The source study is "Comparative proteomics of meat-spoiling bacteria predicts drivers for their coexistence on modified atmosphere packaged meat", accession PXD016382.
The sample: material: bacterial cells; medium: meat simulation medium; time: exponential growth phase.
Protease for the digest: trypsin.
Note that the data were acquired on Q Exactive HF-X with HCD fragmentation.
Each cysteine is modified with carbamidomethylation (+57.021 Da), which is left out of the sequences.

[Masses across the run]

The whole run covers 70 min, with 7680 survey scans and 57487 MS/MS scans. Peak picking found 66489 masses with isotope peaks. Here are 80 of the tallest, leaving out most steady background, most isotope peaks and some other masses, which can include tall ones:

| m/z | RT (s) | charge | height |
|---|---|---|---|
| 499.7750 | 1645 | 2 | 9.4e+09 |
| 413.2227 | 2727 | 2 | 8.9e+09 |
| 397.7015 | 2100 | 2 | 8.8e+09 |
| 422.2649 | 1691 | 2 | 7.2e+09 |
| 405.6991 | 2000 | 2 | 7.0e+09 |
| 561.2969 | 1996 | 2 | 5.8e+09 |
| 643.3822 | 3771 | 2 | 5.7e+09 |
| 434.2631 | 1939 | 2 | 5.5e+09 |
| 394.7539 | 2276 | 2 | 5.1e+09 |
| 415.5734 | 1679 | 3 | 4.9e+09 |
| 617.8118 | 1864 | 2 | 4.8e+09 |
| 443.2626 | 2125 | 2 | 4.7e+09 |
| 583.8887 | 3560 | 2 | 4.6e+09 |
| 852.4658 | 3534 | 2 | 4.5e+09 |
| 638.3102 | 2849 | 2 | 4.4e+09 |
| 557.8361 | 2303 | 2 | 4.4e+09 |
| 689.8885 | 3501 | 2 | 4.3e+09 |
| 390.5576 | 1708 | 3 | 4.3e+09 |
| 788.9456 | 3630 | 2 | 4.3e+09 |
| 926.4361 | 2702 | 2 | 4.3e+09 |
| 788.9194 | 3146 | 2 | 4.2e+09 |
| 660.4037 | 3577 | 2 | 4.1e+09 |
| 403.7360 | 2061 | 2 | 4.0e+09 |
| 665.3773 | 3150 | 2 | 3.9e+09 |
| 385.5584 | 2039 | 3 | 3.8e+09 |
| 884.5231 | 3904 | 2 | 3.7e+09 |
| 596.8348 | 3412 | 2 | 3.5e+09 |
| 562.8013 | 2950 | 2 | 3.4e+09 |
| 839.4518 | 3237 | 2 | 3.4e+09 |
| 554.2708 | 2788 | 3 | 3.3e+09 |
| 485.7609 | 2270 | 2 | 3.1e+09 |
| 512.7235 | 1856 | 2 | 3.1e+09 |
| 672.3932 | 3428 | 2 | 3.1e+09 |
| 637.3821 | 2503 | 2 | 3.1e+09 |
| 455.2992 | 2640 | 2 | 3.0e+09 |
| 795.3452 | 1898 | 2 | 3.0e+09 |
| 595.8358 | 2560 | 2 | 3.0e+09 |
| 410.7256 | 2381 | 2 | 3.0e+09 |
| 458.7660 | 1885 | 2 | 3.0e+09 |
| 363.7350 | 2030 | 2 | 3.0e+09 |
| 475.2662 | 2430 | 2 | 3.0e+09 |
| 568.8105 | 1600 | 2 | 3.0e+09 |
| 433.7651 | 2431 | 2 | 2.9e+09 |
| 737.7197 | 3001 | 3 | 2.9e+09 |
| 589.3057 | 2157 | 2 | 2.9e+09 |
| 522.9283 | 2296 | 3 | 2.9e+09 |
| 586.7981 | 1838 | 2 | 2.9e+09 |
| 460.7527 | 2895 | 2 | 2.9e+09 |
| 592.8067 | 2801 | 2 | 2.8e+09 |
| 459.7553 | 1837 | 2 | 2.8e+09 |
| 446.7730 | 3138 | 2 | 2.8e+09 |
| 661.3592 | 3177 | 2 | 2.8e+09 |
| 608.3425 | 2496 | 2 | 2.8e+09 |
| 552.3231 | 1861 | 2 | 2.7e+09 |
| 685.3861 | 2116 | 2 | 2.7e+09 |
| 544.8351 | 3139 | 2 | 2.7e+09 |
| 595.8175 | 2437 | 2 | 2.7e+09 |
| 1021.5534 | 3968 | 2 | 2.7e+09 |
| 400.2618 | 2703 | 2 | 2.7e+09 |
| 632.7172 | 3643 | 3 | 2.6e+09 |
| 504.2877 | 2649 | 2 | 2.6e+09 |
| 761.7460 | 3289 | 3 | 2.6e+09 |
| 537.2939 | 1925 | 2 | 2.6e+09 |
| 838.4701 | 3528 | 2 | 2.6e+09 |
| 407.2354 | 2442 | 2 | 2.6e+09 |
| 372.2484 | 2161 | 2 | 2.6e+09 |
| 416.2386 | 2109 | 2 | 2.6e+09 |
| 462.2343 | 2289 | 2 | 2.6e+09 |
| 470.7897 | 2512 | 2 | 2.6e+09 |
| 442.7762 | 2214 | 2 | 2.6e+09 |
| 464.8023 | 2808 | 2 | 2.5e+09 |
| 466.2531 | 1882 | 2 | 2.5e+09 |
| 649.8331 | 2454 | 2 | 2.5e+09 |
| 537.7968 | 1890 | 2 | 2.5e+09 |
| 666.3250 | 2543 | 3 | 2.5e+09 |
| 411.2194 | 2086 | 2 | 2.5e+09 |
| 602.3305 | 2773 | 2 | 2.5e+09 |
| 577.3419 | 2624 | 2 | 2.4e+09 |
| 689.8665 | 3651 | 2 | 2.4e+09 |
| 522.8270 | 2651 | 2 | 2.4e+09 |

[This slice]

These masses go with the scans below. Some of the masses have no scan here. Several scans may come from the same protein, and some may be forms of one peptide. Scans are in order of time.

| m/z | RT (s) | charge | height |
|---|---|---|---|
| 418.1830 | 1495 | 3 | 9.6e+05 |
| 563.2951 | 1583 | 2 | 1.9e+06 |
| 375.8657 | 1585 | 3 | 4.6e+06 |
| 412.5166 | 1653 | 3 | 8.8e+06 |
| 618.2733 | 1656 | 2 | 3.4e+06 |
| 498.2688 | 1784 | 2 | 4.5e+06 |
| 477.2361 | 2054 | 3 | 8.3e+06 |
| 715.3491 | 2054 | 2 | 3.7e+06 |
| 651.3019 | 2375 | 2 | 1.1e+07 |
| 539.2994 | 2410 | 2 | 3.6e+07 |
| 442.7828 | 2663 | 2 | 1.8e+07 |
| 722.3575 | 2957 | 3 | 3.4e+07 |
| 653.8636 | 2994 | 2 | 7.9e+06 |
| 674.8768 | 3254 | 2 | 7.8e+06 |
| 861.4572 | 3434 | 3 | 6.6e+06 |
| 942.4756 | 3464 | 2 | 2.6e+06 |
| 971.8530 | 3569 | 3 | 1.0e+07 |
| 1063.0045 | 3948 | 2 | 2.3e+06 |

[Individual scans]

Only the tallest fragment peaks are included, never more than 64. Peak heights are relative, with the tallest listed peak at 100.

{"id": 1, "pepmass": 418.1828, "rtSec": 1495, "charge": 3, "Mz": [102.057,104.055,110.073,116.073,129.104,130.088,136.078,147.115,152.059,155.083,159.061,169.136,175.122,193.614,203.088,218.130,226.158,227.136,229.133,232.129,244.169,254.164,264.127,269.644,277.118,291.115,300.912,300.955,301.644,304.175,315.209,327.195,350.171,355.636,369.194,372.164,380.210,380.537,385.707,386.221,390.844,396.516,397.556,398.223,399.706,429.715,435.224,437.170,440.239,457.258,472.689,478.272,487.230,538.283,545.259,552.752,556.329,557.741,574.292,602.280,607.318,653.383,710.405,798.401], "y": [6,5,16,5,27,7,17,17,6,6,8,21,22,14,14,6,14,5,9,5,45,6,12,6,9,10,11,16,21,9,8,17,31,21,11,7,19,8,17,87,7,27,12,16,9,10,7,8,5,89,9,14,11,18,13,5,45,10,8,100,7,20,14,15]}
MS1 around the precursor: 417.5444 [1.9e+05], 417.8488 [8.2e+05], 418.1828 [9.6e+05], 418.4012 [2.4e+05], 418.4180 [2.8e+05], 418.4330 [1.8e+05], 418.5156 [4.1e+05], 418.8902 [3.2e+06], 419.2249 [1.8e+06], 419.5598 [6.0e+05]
What each peak is:
ion	m/z
y1+	147.115
y2+	244.169
y3+	315.209
y4+	478.272
y5+	607.318
y7++	429.715
y8++	487.230
y9++	552.752
y1-H2O+	129.104
y1-NH3+	130.088
y2-H2O+	226.158
precursor-CH4SO+++	396.516
E immonium	102.057
M immonium	104.055
H immonium	110.073
Y immonium	136.078
Match: M(+15.99)MDNHEYAPK with an M+1 precursor, probability 90%; MM(+15.99)DNHEYAPK with an M+1 precursor, probability 10%
The doubt is over which residue is modified.
Source protein: ABC transporter ATP-binding protein (exp, A0A1D2LNV4)

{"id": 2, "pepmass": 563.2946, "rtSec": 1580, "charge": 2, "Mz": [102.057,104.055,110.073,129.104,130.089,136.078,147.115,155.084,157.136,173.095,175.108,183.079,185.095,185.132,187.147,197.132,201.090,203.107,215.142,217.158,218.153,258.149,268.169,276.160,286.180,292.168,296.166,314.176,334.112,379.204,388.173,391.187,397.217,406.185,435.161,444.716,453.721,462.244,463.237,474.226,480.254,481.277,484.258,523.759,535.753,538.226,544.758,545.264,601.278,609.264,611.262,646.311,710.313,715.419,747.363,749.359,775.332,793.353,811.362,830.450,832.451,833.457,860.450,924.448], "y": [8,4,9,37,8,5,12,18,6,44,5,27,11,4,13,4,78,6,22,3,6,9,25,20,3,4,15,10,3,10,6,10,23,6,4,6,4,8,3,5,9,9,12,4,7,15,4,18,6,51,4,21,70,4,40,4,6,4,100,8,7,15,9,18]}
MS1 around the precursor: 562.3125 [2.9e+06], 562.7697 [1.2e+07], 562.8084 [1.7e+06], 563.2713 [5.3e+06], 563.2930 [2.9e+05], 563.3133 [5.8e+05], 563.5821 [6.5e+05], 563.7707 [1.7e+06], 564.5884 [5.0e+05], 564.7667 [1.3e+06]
What each peak is:
ion	m/z
y6+	715.419
y7+	830.450
y8++	484.258
H immonium	110.073
Match: GTHDELVAQR, probability 70%; YVIMNLDEK with an M+1 precursor, probability 5%
The fragments do not clearly separate these candidates.
Source protein: ABC transporter ATP-binding protein (exp, A0A1D2LNV4), if the peptide is right

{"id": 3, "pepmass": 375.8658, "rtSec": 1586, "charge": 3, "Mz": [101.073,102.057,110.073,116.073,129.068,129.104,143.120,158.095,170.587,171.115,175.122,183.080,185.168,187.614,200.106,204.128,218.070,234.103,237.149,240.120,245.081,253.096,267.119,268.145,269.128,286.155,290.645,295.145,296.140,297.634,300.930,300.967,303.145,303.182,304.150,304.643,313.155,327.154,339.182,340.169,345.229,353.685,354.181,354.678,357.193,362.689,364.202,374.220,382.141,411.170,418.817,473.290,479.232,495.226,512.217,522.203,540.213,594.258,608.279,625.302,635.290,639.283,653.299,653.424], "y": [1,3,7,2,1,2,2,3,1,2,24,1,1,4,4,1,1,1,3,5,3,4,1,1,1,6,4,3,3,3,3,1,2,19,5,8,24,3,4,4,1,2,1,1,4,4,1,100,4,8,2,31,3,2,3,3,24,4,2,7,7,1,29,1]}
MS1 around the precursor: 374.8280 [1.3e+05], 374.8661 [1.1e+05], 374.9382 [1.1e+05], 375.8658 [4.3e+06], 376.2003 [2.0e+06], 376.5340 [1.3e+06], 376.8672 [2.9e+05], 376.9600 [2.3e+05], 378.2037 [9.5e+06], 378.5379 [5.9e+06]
What each peak is:
ion	m/z
y1+	175.122
y2+	303.182
y3+	374.220
y3++	187.614
y4+	473.290
y4++	237.149
b3+	296.140
b4+	411.170
b5+	540.213
b6+	653.299
b6++	327.154
y1-NH3+	158.095
y2-NH3+	286.155
y3-NH3+	357.193
b5-H2O+	522.203
b6-H2O+	635.290
a3+	268.145
a5+	512.217
a6+	625.302
internal-VA-CO	143.120
internal-VA	171.115
internal-AQ	200.106
internal-DE	245.081
internal-HD	253.096
internal-HDE	382.141
internal-HDEL	495.226
Q immonium	101.073
E immonium	102.057
H immonium	110.073
Match: GTHDELVAQR, probability 99%
Source protein: ABC transporter ATP-binding protein (exp, A0A1D2LNV4)

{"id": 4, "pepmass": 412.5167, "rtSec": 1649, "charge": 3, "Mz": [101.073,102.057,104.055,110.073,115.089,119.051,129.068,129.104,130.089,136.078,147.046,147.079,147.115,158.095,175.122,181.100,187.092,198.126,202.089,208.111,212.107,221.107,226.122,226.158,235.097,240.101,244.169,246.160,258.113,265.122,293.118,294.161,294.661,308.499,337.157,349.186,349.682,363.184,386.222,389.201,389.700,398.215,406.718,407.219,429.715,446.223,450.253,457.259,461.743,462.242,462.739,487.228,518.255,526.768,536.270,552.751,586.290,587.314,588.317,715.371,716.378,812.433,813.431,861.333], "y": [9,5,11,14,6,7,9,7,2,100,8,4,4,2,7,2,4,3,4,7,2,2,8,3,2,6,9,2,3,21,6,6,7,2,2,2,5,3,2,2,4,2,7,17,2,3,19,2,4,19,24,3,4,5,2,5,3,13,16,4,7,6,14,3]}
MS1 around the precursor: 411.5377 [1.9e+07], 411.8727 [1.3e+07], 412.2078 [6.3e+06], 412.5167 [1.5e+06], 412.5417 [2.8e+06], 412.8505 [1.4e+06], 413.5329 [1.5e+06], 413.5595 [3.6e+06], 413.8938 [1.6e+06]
What each peak is:
ion	m/z
y1+	147.115
y2+	244.169
y7++	429.715
y8++	487.228
y9++	552.751
y1-H2O+	129.104
y1-NH3+	130.089
y2-H2O+	226.158
a2+	235.097
E immonium	102.057
M immonium	104.055
H immonium	110.073
Y immonium	136.078
Match: MMDNHEYAPK, probability 99%
Source protein: ABC transporter ATP-binding protein (exp, A0A1D2LNV4)
Likely also present: YEQPQHGFAR [z=3] - y1+ 175.122, y2+ 246.160, b2+ 293.118, y4+ 450.253, y5+ 587.314, y6+ 715.371, y7+ 812.433

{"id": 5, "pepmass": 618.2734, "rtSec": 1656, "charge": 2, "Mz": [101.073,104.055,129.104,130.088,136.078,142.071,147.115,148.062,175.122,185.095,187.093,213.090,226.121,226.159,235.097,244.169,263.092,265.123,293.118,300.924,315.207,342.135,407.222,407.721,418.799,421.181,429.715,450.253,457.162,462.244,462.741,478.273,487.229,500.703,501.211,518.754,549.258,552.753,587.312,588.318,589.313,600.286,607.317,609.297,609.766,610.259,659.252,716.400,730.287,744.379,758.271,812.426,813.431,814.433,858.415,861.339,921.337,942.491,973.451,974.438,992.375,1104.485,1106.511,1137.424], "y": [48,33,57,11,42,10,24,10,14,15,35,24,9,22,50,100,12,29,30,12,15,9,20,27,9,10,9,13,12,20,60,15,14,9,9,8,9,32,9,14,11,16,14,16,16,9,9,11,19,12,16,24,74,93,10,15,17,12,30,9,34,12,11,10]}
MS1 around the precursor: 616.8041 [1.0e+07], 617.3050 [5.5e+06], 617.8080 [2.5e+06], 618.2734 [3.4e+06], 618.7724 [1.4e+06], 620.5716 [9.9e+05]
Same neutral mass as scan 4, in a different charge state and at about the same time. Shared peaks include that scan's y1+, y2+, y7++, y8++ and y9++.
What each peak is:
ion	m/z
y1+	147.115
y2+	244.169
y3+	315.207
y4+	478.273
y5+	607.317
y6+	744.379
y7+	858.415
y7++	429.715
y8+	973.451
y8++	487.229
y9+	1104.485
y9++	552.753
b2+	263.092
b6+	758.271
b7+	921.337
b8+	992.375
y1-H2O+	129.104
y1-NH3+	130.088
y2-H2O+	226.159
y5-H2O+	589.313
a2+	235.097
M immonium	104.055
Y immonium	136.078
Match: MMDNHEYAPK, probability 99%
Source protein: ABC transporter ATP-binding protein (exp, A0A1D2LNV4)

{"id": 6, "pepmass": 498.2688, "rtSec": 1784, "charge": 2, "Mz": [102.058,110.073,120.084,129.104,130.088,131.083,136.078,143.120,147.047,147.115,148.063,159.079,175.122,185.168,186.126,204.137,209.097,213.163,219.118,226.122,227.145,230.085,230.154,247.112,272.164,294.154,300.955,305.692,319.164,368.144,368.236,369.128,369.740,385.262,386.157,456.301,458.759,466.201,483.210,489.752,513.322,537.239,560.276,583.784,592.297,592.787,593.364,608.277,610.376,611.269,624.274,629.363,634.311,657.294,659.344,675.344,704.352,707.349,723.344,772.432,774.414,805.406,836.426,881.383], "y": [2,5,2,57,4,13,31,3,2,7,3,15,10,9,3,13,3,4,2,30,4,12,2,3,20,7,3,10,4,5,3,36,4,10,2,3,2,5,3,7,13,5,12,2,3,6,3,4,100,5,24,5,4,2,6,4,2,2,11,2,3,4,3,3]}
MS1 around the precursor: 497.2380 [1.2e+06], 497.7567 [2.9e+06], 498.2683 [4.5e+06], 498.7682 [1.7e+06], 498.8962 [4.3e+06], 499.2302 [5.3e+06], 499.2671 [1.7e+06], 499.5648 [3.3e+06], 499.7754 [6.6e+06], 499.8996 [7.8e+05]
What each peak is:
ion	m/z
y1+	175.122
y3+	385.262
y4+	456.301
y5+	513.322
y6+	610.376
y6++	305.692
y7++	369.740
b3+	386.157
b4+	483.210
b6+	611.269
y3-NH3+	368.236
b3-H2O+	368.144
b3-NH3+	369.128
precursor-NH3++	489.752
internal-PGA	226.122
Match: CN(-17.03)KPGAPLR, probability 90%
Source protein: Gfo/Idh/MocA family oxidoreductase (CNY62_00460, A0A1D2KSX1)

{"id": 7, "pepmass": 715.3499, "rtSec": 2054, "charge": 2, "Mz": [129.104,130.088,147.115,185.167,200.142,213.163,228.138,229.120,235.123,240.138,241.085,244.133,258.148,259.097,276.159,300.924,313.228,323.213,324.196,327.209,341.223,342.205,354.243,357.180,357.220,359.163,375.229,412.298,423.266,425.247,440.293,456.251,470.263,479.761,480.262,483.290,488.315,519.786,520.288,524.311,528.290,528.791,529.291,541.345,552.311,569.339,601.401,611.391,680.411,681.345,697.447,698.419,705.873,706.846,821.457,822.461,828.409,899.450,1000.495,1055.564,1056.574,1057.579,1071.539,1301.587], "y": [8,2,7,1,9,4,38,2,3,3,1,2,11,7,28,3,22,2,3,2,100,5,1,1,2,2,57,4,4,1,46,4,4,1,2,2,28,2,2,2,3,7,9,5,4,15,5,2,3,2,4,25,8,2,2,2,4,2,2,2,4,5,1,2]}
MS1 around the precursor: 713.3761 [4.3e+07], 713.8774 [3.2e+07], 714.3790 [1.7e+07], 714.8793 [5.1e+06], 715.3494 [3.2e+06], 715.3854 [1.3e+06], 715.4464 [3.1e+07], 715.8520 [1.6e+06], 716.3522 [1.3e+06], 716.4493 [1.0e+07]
What each peak is:
ion	m/z
y6+	681.345
y7+	828.409
y8+	899.450
y9+	1000.495
y10+	1071.539
y12+	1301.587
b2+	244.133
b3+	359.163
precursor-NH3++	706.846
Match: KDDATAFANSAYR, probability 90%
Source protein: UPF0346 protein BTBSAS_140029 (BTBSAS_140029, A0A1D2KRY6)

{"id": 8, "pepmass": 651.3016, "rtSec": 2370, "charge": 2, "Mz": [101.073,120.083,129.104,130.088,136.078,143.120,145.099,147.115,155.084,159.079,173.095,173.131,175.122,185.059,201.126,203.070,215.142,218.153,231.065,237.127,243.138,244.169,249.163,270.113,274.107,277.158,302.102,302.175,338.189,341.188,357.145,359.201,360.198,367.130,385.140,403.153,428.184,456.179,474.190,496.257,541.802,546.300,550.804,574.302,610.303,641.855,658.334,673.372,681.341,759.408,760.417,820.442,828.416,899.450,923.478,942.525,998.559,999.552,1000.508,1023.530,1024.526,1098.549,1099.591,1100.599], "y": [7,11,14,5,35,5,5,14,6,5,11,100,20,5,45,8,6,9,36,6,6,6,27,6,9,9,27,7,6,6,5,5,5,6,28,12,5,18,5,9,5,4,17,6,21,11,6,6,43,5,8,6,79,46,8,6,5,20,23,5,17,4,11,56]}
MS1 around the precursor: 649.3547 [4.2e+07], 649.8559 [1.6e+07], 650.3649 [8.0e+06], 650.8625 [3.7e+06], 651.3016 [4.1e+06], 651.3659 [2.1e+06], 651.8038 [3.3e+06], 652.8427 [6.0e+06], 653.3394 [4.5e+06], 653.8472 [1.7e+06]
Relative to scan 7, this peptide measures about 128.10 Da lighter. Shared peaks include scan 7's y6+, y7+, y8+ and y9+. Shifted by that mass: scan 7's b3+ to 231.065 (b2+ here).
What each peak is:
ion	m/z
y1+	175.122
y2+	338.189
y4+	496.257
y5+	610.303
y6+	681.341
y7+	828.416
y8+	899.450
y9+	1000.508
b2+	231.065
b3+	302.102
b4+	403.153
b5+	474.190
b4-H2O+	385.140
b5-H2O+	456.179
a2+	203.070
a3+	274.107
internal-AT-CO	145.099
internal-AT-H2O	155.084
internal-SA	159.079
internal-AT	173.095
F immonium	120.083
Y immonium	136.078
Match: DDATAFANSAYR, probability 99%
Source protein: UPF0346 protein BTBSAS_140029 (BTBSAS_140029, A0A1D2KRY6)

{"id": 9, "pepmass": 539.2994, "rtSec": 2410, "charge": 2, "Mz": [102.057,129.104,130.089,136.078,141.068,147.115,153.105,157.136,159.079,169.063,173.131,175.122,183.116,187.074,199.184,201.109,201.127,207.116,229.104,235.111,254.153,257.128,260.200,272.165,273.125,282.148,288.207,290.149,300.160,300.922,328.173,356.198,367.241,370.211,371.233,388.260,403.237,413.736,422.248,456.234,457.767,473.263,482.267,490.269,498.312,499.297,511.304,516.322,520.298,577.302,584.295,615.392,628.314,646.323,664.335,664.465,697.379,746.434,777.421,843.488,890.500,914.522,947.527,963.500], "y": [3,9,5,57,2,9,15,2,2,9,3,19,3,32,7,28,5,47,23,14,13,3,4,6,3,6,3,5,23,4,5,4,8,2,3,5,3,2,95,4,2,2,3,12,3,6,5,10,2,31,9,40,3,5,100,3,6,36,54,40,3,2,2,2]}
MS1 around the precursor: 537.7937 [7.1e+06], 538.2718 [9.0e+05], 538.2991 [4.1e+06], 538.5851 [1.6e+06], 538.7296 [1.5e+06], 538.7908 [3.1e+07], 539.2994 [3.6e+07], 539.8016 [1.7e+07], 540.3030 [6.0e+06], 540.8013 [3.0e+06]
What each peak is:
ion	m/z
y1+	147.115
y2+	260.200
y3+	388.260
y4+	516.322
y5+	615.392
y6+	746.434
y7+	843.488
y7++	422.248
y8+	914.522
y8++	457.767
b2+	235.111
y1-H2O+	129.104
y1-NH3+	130.089
y3-NH3+	371.233
y4-H2O+	498.312
y4-NH3+	499.297
y7-NH3++	413.736
a2+	207.116
internal-PM-CO	201.109
internal-PM	229.104
internal-QQ	257.128
internal-PMV	328.173
internal-VQQ	356.198
internal-QQL	370.211
internal-PMVQ	456.234
internal-PMVQQ	584.295
internal-PMVQQL	697.379
Y immonium	136.078
Match: YAPMVQQLK, probability 99%
Source protein: Gfo/Idh/MocA family oxidoreductase (CNY62_00460, A0A1D2KSX1)
Likely also present: EGIISSSIDR [z=2] - y1+ 175.122, b2+ 187.074, y2+ 290.149, b3+ 300.160, y3+ 403.237, y4+ 490.269, y5+ 577.302, y6+ 664.335, y7+ 777.421, y9+ 947.527

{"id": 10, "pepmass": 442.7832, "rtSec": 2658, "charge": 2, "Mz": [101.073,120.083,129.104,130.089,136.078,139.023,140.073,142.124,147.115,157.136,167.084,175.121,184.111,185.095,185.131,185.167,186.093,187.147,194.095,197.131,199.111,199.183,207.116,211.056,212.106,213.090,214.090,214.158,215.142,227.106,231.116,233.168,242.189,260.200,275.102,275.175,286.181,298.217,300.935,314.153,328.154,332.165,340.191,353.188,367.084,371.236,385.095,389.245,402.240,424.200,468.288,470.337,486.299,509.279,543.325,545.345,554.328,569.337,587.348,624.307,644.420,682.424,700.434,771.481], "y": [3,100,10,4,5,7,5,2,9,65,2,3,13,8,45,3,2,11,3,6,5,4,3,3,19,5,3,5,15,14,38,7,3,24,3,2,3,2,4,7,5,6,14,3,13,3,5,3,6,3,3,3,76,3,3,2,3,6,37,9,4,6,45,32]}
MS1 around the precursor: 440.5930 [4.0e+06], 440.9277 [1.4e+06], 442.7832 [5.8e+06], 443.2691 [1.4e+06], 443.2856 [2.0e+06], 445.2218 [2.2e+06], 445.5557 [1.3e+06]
What each peak is:
ion	m/z
y1+	147.115
y2+	260.200
y3+	389.245
y4+	486.299
y5+	587.348
y6+	700.434
b2+	185.131
b3+	298.217
y1-H2O+	129.104
y1-NH3+	130.089
y2-H2O+	242.189
y3-H2O+	371.236
y4-H2O+	468.288
y5-H2O+	569.337
y6-H2O+	682.424
a2+	157.136
internal-IT-CO	187.147
internal-IT-H2O	197.131
internal-TP	199.111
internal-IT	215.142
internal-PE	227.106
internal-AIT	286.181
internal-TPE	328.154
internal-PEL	340.191
Match: LAITPELK, probability 99%
Source protein: Phosphoserine phosphatase (ysaA, A0A2X0RUT0)

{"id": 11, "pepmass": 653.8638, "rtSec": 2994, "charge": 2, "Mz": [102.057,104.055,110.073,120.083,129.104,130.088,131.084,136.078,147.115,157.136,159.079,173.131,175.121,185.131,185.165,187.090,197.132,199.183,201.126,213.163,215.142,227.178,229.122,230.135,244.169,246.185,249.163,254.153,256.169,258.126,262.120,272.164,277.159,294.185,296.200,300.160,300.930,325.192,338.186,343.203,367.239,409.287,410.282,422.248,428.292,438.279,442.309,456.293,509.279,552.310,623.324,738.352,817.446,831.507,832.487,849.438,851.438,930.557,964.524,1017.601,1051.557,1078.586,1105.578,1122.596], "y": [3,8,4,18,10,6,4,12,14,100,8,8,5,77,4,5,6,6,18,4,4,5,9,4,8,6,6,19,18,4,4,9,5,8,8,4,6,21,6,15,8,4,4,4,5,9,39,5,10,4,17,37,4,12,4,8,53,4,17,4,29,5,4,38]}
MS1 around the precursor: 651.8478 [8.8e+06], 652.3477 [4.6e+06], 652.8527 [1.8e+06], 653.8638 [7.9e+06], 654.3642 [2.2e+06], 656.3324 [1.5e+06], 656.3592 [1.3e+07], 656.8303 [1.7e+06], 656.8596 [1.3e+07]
What each peak is:
ion	m/z
y1+	147.115
y2+	294.185
y3+	422.248
y4+	509.279
y5+	623.324
y6+	738.352
y7+	851.438
y8+	964.524
y9+	1051.557
y10+	1122.596
b2+	185.131
b3+	256.169
b4+	343.203
b5+	456.293
y1-H2O+	129.104
y1-NH3+	130.088
y2-NH3+	277.159
y10-NH3+	1105.578
b4-H2O+	325.192
b5-H2O+	438.279
a2+	157.136
a5+	428.292
internal-AS-CO	131.084
internal-AS	159.079
internal-SL-CO	173.131
internal-LI-CO	199.183
internal-SL	201.126
internal-LI	227.178
internal-ID	229.122
internal-IAS-H2O	254.153
internal-IAS	272.164
F immonium	120.083
Match: AIASLIDNSQFK, probability 99%
Source protein: Arginine repressor (argR, A0A1D2LVQ4)

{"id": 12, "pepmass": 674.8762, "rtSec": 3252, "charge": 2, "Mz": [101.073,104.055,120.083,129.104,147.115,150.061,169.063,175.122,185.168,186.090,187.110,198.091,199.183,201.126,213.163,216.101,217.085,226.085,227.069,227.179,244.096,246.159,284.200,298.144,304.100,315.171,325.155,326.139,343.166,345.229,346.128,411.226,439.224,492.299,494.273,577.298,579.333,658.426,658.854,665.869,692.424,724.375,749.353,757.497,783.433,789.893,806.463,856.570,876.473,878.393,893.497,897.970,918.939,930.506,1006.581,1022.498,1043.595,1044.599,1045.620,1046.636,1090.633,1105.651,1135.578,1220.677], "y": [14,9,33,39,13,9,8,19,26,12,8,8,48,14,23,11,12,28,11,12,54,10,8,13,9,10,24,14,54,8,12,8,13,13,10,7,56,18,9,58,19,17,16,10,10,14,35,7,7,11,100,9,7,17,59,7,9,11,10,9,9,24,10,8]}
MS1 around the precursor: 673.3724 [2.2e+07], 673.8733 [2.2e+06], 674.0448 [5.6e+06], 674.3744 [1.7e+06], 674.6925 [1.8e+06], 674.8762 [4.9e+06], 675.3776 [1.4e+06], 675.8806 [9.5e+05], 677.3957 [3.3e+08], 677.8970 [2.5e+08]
What each peak is:
ion	m/z
y1+	175.122
y2+	246.159
y3+	345.229
y4+	492.299
y5+	579.333
y6+	692.424
y7+	806.463
y8+	893.497
y9+	1006.581
y10+	1105.651
y11+	1220.677
b2+	244.096
b3+	343.166
y8-NH3+	876.473
b2-H2O+	226.085
b2-NH3+	227.069
b3-H2O+	325.155
b3-NH3+	326.139
b4-NH3+	439.224
a1+	101.073
a2+	216.101
a3+	315.171
precursor-H2O++	665.869
internal-VL-CO	185.168
internal-LS	201.126
internal-VL	213.163
F immonium	120.083
Match: QDVLSNISFVAR, probability 99%
Source protein: ABC transporter ATP-binding protein (exp, A0A1D2LNV4)

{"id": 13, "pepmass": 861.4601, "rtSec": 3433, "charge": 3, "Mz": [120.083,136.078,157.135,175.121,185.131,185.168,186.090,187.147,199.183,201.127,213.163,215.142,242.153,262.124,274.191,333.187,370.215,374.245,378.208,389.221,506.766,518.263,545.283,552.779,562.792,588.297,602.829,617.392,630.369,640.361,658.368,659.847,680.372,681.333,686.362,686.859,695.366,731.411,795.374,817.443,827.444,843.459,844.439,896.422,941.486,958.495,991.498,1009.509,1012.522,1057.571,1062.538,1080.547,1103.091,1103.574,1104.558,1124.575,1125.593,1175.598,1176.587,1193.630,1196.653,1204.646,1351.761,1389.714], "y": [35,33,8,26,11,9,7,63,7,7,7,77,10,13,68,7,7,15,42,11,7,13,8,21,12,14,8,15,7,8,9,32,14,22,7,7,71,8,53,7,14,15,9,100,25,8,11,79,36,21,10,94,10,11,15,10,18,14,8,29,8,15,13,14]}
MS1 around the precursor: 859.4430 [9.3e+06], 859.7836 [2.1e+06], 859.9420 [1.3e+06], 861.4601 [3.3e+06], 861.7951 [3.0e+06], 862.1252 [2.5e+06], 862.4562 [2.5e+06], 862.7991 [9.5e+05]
What each peak is:
ion	m/z
y1+	175.121
y2+	274.191
y3+	389.221
y4+	518.263
y5+	681.333
y6+	795.374
y7+	896.422
y8+	1009.509
y9+	1080.547
y10+	1193.630
b2+	215.142
b3+	378.208
b8+	958.495
b9+	1057.571
b10+	1204.646
b10++	602.829
b11++	659.847
b12+	1389.714
b12++	695.366
y8-H2O+	991.498
y9-H2O+	1062.538
y20-H2O++	1175.598
b12-H2O++	686.362
b12-NH3++	686.859
a2+	187.147
internal-AL-CO	157.135
internal-AL	185.131
internal-NA	186.090
internal-FN	262.124
internal-NALA	370.215
internal-PPKEEV	680.372
F immonium	120.083
Y immonium	136.078
Match: TIYPPKEEVFNALALTNYEDVR, probability 99%
Source protein: Uracil-DNA glycosylase (ung, A0A1D2LID3)

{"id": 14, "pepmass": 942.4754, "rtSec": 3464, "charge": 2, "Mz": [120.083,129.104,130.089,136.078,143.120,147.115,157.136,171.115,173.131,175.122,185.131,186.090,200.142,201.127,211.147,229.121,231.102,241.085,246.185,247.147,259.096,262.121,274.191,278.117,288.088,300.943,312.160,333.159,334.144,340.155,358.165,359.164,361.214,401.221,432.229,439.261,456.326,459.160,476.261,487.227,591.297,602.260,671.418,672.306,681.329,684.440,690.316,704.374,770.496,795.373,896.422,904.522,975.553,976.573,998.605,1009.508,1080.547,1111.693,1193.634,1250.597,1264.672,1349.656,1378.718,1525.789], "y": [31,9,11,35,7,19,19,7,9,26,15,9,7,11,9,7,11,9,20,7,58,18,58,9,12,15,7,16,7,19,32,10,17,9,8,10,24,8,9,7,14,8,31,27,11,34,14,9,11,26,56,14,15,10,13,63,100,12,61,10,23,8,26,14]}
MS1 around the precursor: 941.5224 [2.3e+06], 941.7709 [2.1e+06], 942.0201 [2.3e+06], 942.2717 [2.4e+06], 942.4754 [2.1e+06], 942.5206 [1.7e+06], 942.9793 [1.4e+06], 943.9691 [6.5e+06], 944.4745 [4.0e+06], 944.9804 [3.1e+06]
What each peak is:
ion	m/z
y1+	175.122
y2+	274.191
y5+	681.329
y6+	795.373
y7+	896.422
y8+	1009.508
y9+	1080.547
y10+	1193.634
y11+	1264.672
y12+	1378.718
y13+	1525.789
b2+	259.096
b3+	358.165
b6+	690.316
b2-H2O+	241.085
b3-H2O+	340.155
b4-H2O+	487.227
b5-NH3+	602.260
b6-H2O+	672.306
a2+	231.102
internal-AL-CO	157.136
internal-AL	185.131
internal-NA	186.090
internal-EV-CO	201.127
internal-EV	229.121
internal-VF	247.147
internal-FN	262.121
internal-NY	278.117
internal-FNA	333.159
internal-VFNA	432.229
F immonium	120.083
Y immonium	136.078
Match: EEVFNALALTNYEDVR with an M+1 precursor, probability 99%
Source protein: Uracil-DNA glycosylase (ung, A0A1D2LID3)

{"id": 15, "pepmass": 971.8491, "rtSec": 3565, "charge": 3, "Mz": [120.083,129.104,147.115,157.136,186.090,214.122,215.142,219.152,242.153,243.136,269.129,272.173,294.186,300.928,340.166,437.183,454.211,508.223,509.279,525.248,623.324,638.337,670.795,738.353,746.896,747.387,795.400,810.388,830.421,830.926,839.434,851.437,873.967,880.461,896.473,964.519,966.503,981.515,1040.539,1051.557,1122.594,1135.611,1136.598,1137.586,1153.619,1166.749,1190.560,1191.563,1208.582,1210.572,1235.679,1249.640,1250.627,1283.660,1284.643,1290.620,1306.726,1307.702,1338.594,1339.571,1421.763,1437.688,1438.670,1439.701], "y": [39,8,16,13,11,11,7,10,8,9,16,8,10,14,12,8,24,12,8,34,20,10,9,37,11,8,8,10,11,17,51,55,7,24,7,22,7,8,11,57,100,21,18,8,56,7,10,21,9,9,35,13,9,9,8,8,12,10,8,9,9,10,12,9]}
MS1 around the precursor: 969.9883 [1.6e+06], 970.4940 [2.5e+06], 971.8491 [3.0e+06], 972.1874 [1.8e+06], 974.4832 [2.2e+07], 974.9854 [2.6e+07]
What each peak is:
ion	m/z
y1+	147.115
y2+	294.186
y4+	509.279
y5+	623.324
y6+	738.353
y7+	851.437
y8+	964.519
y9+	1051.557
y10+	1122.594
y11+	1235.679
y12+	1306.726
y17++	880.461
b2+	214.122
b9+	1040.539
b10+	1153.619
b12+	1307.702
b14++	746.896
b16++	839.434
y1-H2O+	129.104
b10-H2O+	1135.611
b10-NH3+	1136.598
b15-NH3++	795.400
b16-H2O++	830.421
b16-NH3++	830.926
b19-NH3++	966.503
internal-NA	186.090
internal-TL	215.142
internal-PGN	269.129
internal-PGNA	340.166
internal-PGNAN	454.211
internal-PGNANA	525.248
F immonium	120.083
Match: VNNTLIM(+15.99)HTLPGNANAIASLIDNSQFK with an M+1 precursor, probability 90%
Source protein: Arginine repressor (argR, A0A1D2LVQ4)

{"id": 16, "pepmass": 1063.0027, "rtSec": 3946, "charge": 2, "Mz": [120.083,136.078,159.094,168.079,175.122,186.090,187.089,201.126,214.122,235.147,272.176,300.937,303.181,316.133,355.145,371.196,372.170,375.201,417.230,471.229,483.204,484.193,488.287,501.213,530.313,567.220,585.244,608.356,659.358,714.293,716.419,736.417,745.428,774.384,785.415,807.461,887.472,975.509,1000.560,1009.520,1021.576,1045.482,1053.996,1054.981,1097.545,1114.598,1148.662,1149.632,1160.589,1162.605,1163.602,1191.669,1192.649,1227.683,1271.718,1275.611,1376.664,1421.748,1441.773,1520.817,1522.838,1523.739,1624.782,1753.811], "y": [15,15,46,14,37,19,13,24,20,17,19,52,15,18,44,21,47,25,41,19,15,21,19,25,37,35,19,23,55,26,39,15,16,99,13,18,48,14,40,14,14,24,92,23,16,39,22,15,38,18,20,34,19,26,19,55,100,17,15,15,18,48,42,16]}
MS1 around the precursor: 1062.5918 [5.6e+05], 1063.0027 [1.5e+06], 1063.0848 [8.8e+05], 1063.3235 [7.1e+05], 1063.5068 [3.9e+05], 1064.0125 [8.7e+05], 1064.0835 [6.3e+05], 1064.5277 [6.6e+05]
What each peak is:
ion	m/z
y1+	175.122
y2+	303.181
y3+	417.230
y4+	530.313
y5+	659.358
y6+	774.384
y7+	887.472
y8+	1000.560
y9+	1160.589
y10+	1275.611
y11+	1376.664
y12+	1523.739
y13+	1624.782
y14+	1753.811
b2+	186.090
b3+	372.170
b4+	501.213
b2-H2O+	168.079
b3-NH3+	355.145
b4-H2O+	483.204
b4-NH3+	484.193
b5-NH3+	585.244
precursor-H2O++	1053.996
internal-WE	316.133
F immonium	120.083
W immonium	159.094
Match: QGWETFTDCLIDELNQR, probability 99%
Source protein: Uracil-DNA glycosylase (ung, A0A1D2LID3)

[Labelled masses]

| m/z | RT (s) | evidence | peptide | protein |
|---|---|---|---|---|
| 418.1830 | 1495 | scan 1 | M(+15.99)MDNHEYAPK with an M+1 precursor (site uncertain) | exp |
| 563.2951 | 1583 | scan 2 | GTHDELVAQR (uncertain) | exp, if the peptide is right |
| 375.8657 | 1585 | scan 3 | GTHDELVAQR | exp |
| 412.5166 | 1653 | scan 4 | MMDNHEYAPK | exp |
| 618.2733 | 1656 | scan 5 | MMDNHEYAPK | exp |
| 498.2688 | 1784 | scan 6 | CN(-17.03)KPGAPLR | Gfo/Idh/MocA family oxidoreductase (A0A1D2KSX1) |
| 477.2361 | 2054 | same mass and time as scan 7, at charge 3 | KDDATAFANSAYR | UPF0346 protein BTBSAS_140029 (A0A1D2KRY6) |
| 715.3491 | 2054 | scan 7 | KDDATAFANSAYR | UPF0346 protein BTBSAS_140029 (A0A1D2KRY6) |
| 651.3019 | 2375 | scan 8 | DDATAFANSAYR | UPF0346 protein BTBSAS_140029 (A0A1D2KRY6) |
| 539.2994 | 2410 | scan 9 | YAPMVQQLK | Gfo/Idh/MocA family oxidoreductase (A0A1D2KSX1) |
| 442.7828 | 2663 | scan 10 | LAITPELK | ysaA |
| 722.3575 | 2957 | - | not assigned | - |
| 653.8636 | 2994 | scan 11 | AIASLIDNSQFK | argR |
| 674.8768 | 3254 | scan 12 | QDVLSNISFVAR | exp |
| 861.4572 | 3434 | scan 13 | TIYPPKEEVFNALALTNYEDVR | ung |
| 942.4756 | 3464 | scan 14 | EEVFNALALTNYEDVR with an M+1 precursor | ung |
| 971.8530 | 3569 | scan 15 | VNNTLIM(+15.99)HTLPGNANAIASLIDNSQFK with an M+1 precursor | argR |
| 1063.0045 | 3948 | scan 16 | QGWETFTDCLIDELNQR | ung |

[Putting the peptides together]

- Scans 1, 3, 4, 5 and 12: 3 peptides of ABC transporter ATP-binding protein (exp, A0A1D2LNV4). These scans cover residues 327-336, 363-374 and 566-575 of its 593 residues. Scan 2 may belong here too.
- Scans 6 and 9: 2 peptides of Gfo/Idh/MocA family oxidoreductase (CNY62_00460, A0A1D2KSX1). These scans cover residues 125-133 and 148-156 of its 303 residues.
- Scans 7 and 8: 2 peptides of UPF0346 protein BTBSAS_140029 (BTBSAS_140029, A0A1D2KRY6). These scans cover residues 18-30 of its 77 residues.
- Scans 11 and 15: 2 peptides of Arginine repressor (argR, A0A1D2LVQ4). These scans cover residues 90-116 of its 149 residues.
- Scans 13, 14 and 16: 3 peptides of Uracil-DNA glycosylase (ung, A0A1D2LID3). These scans cover residues 39-60 and 141-157 of its 228 residues.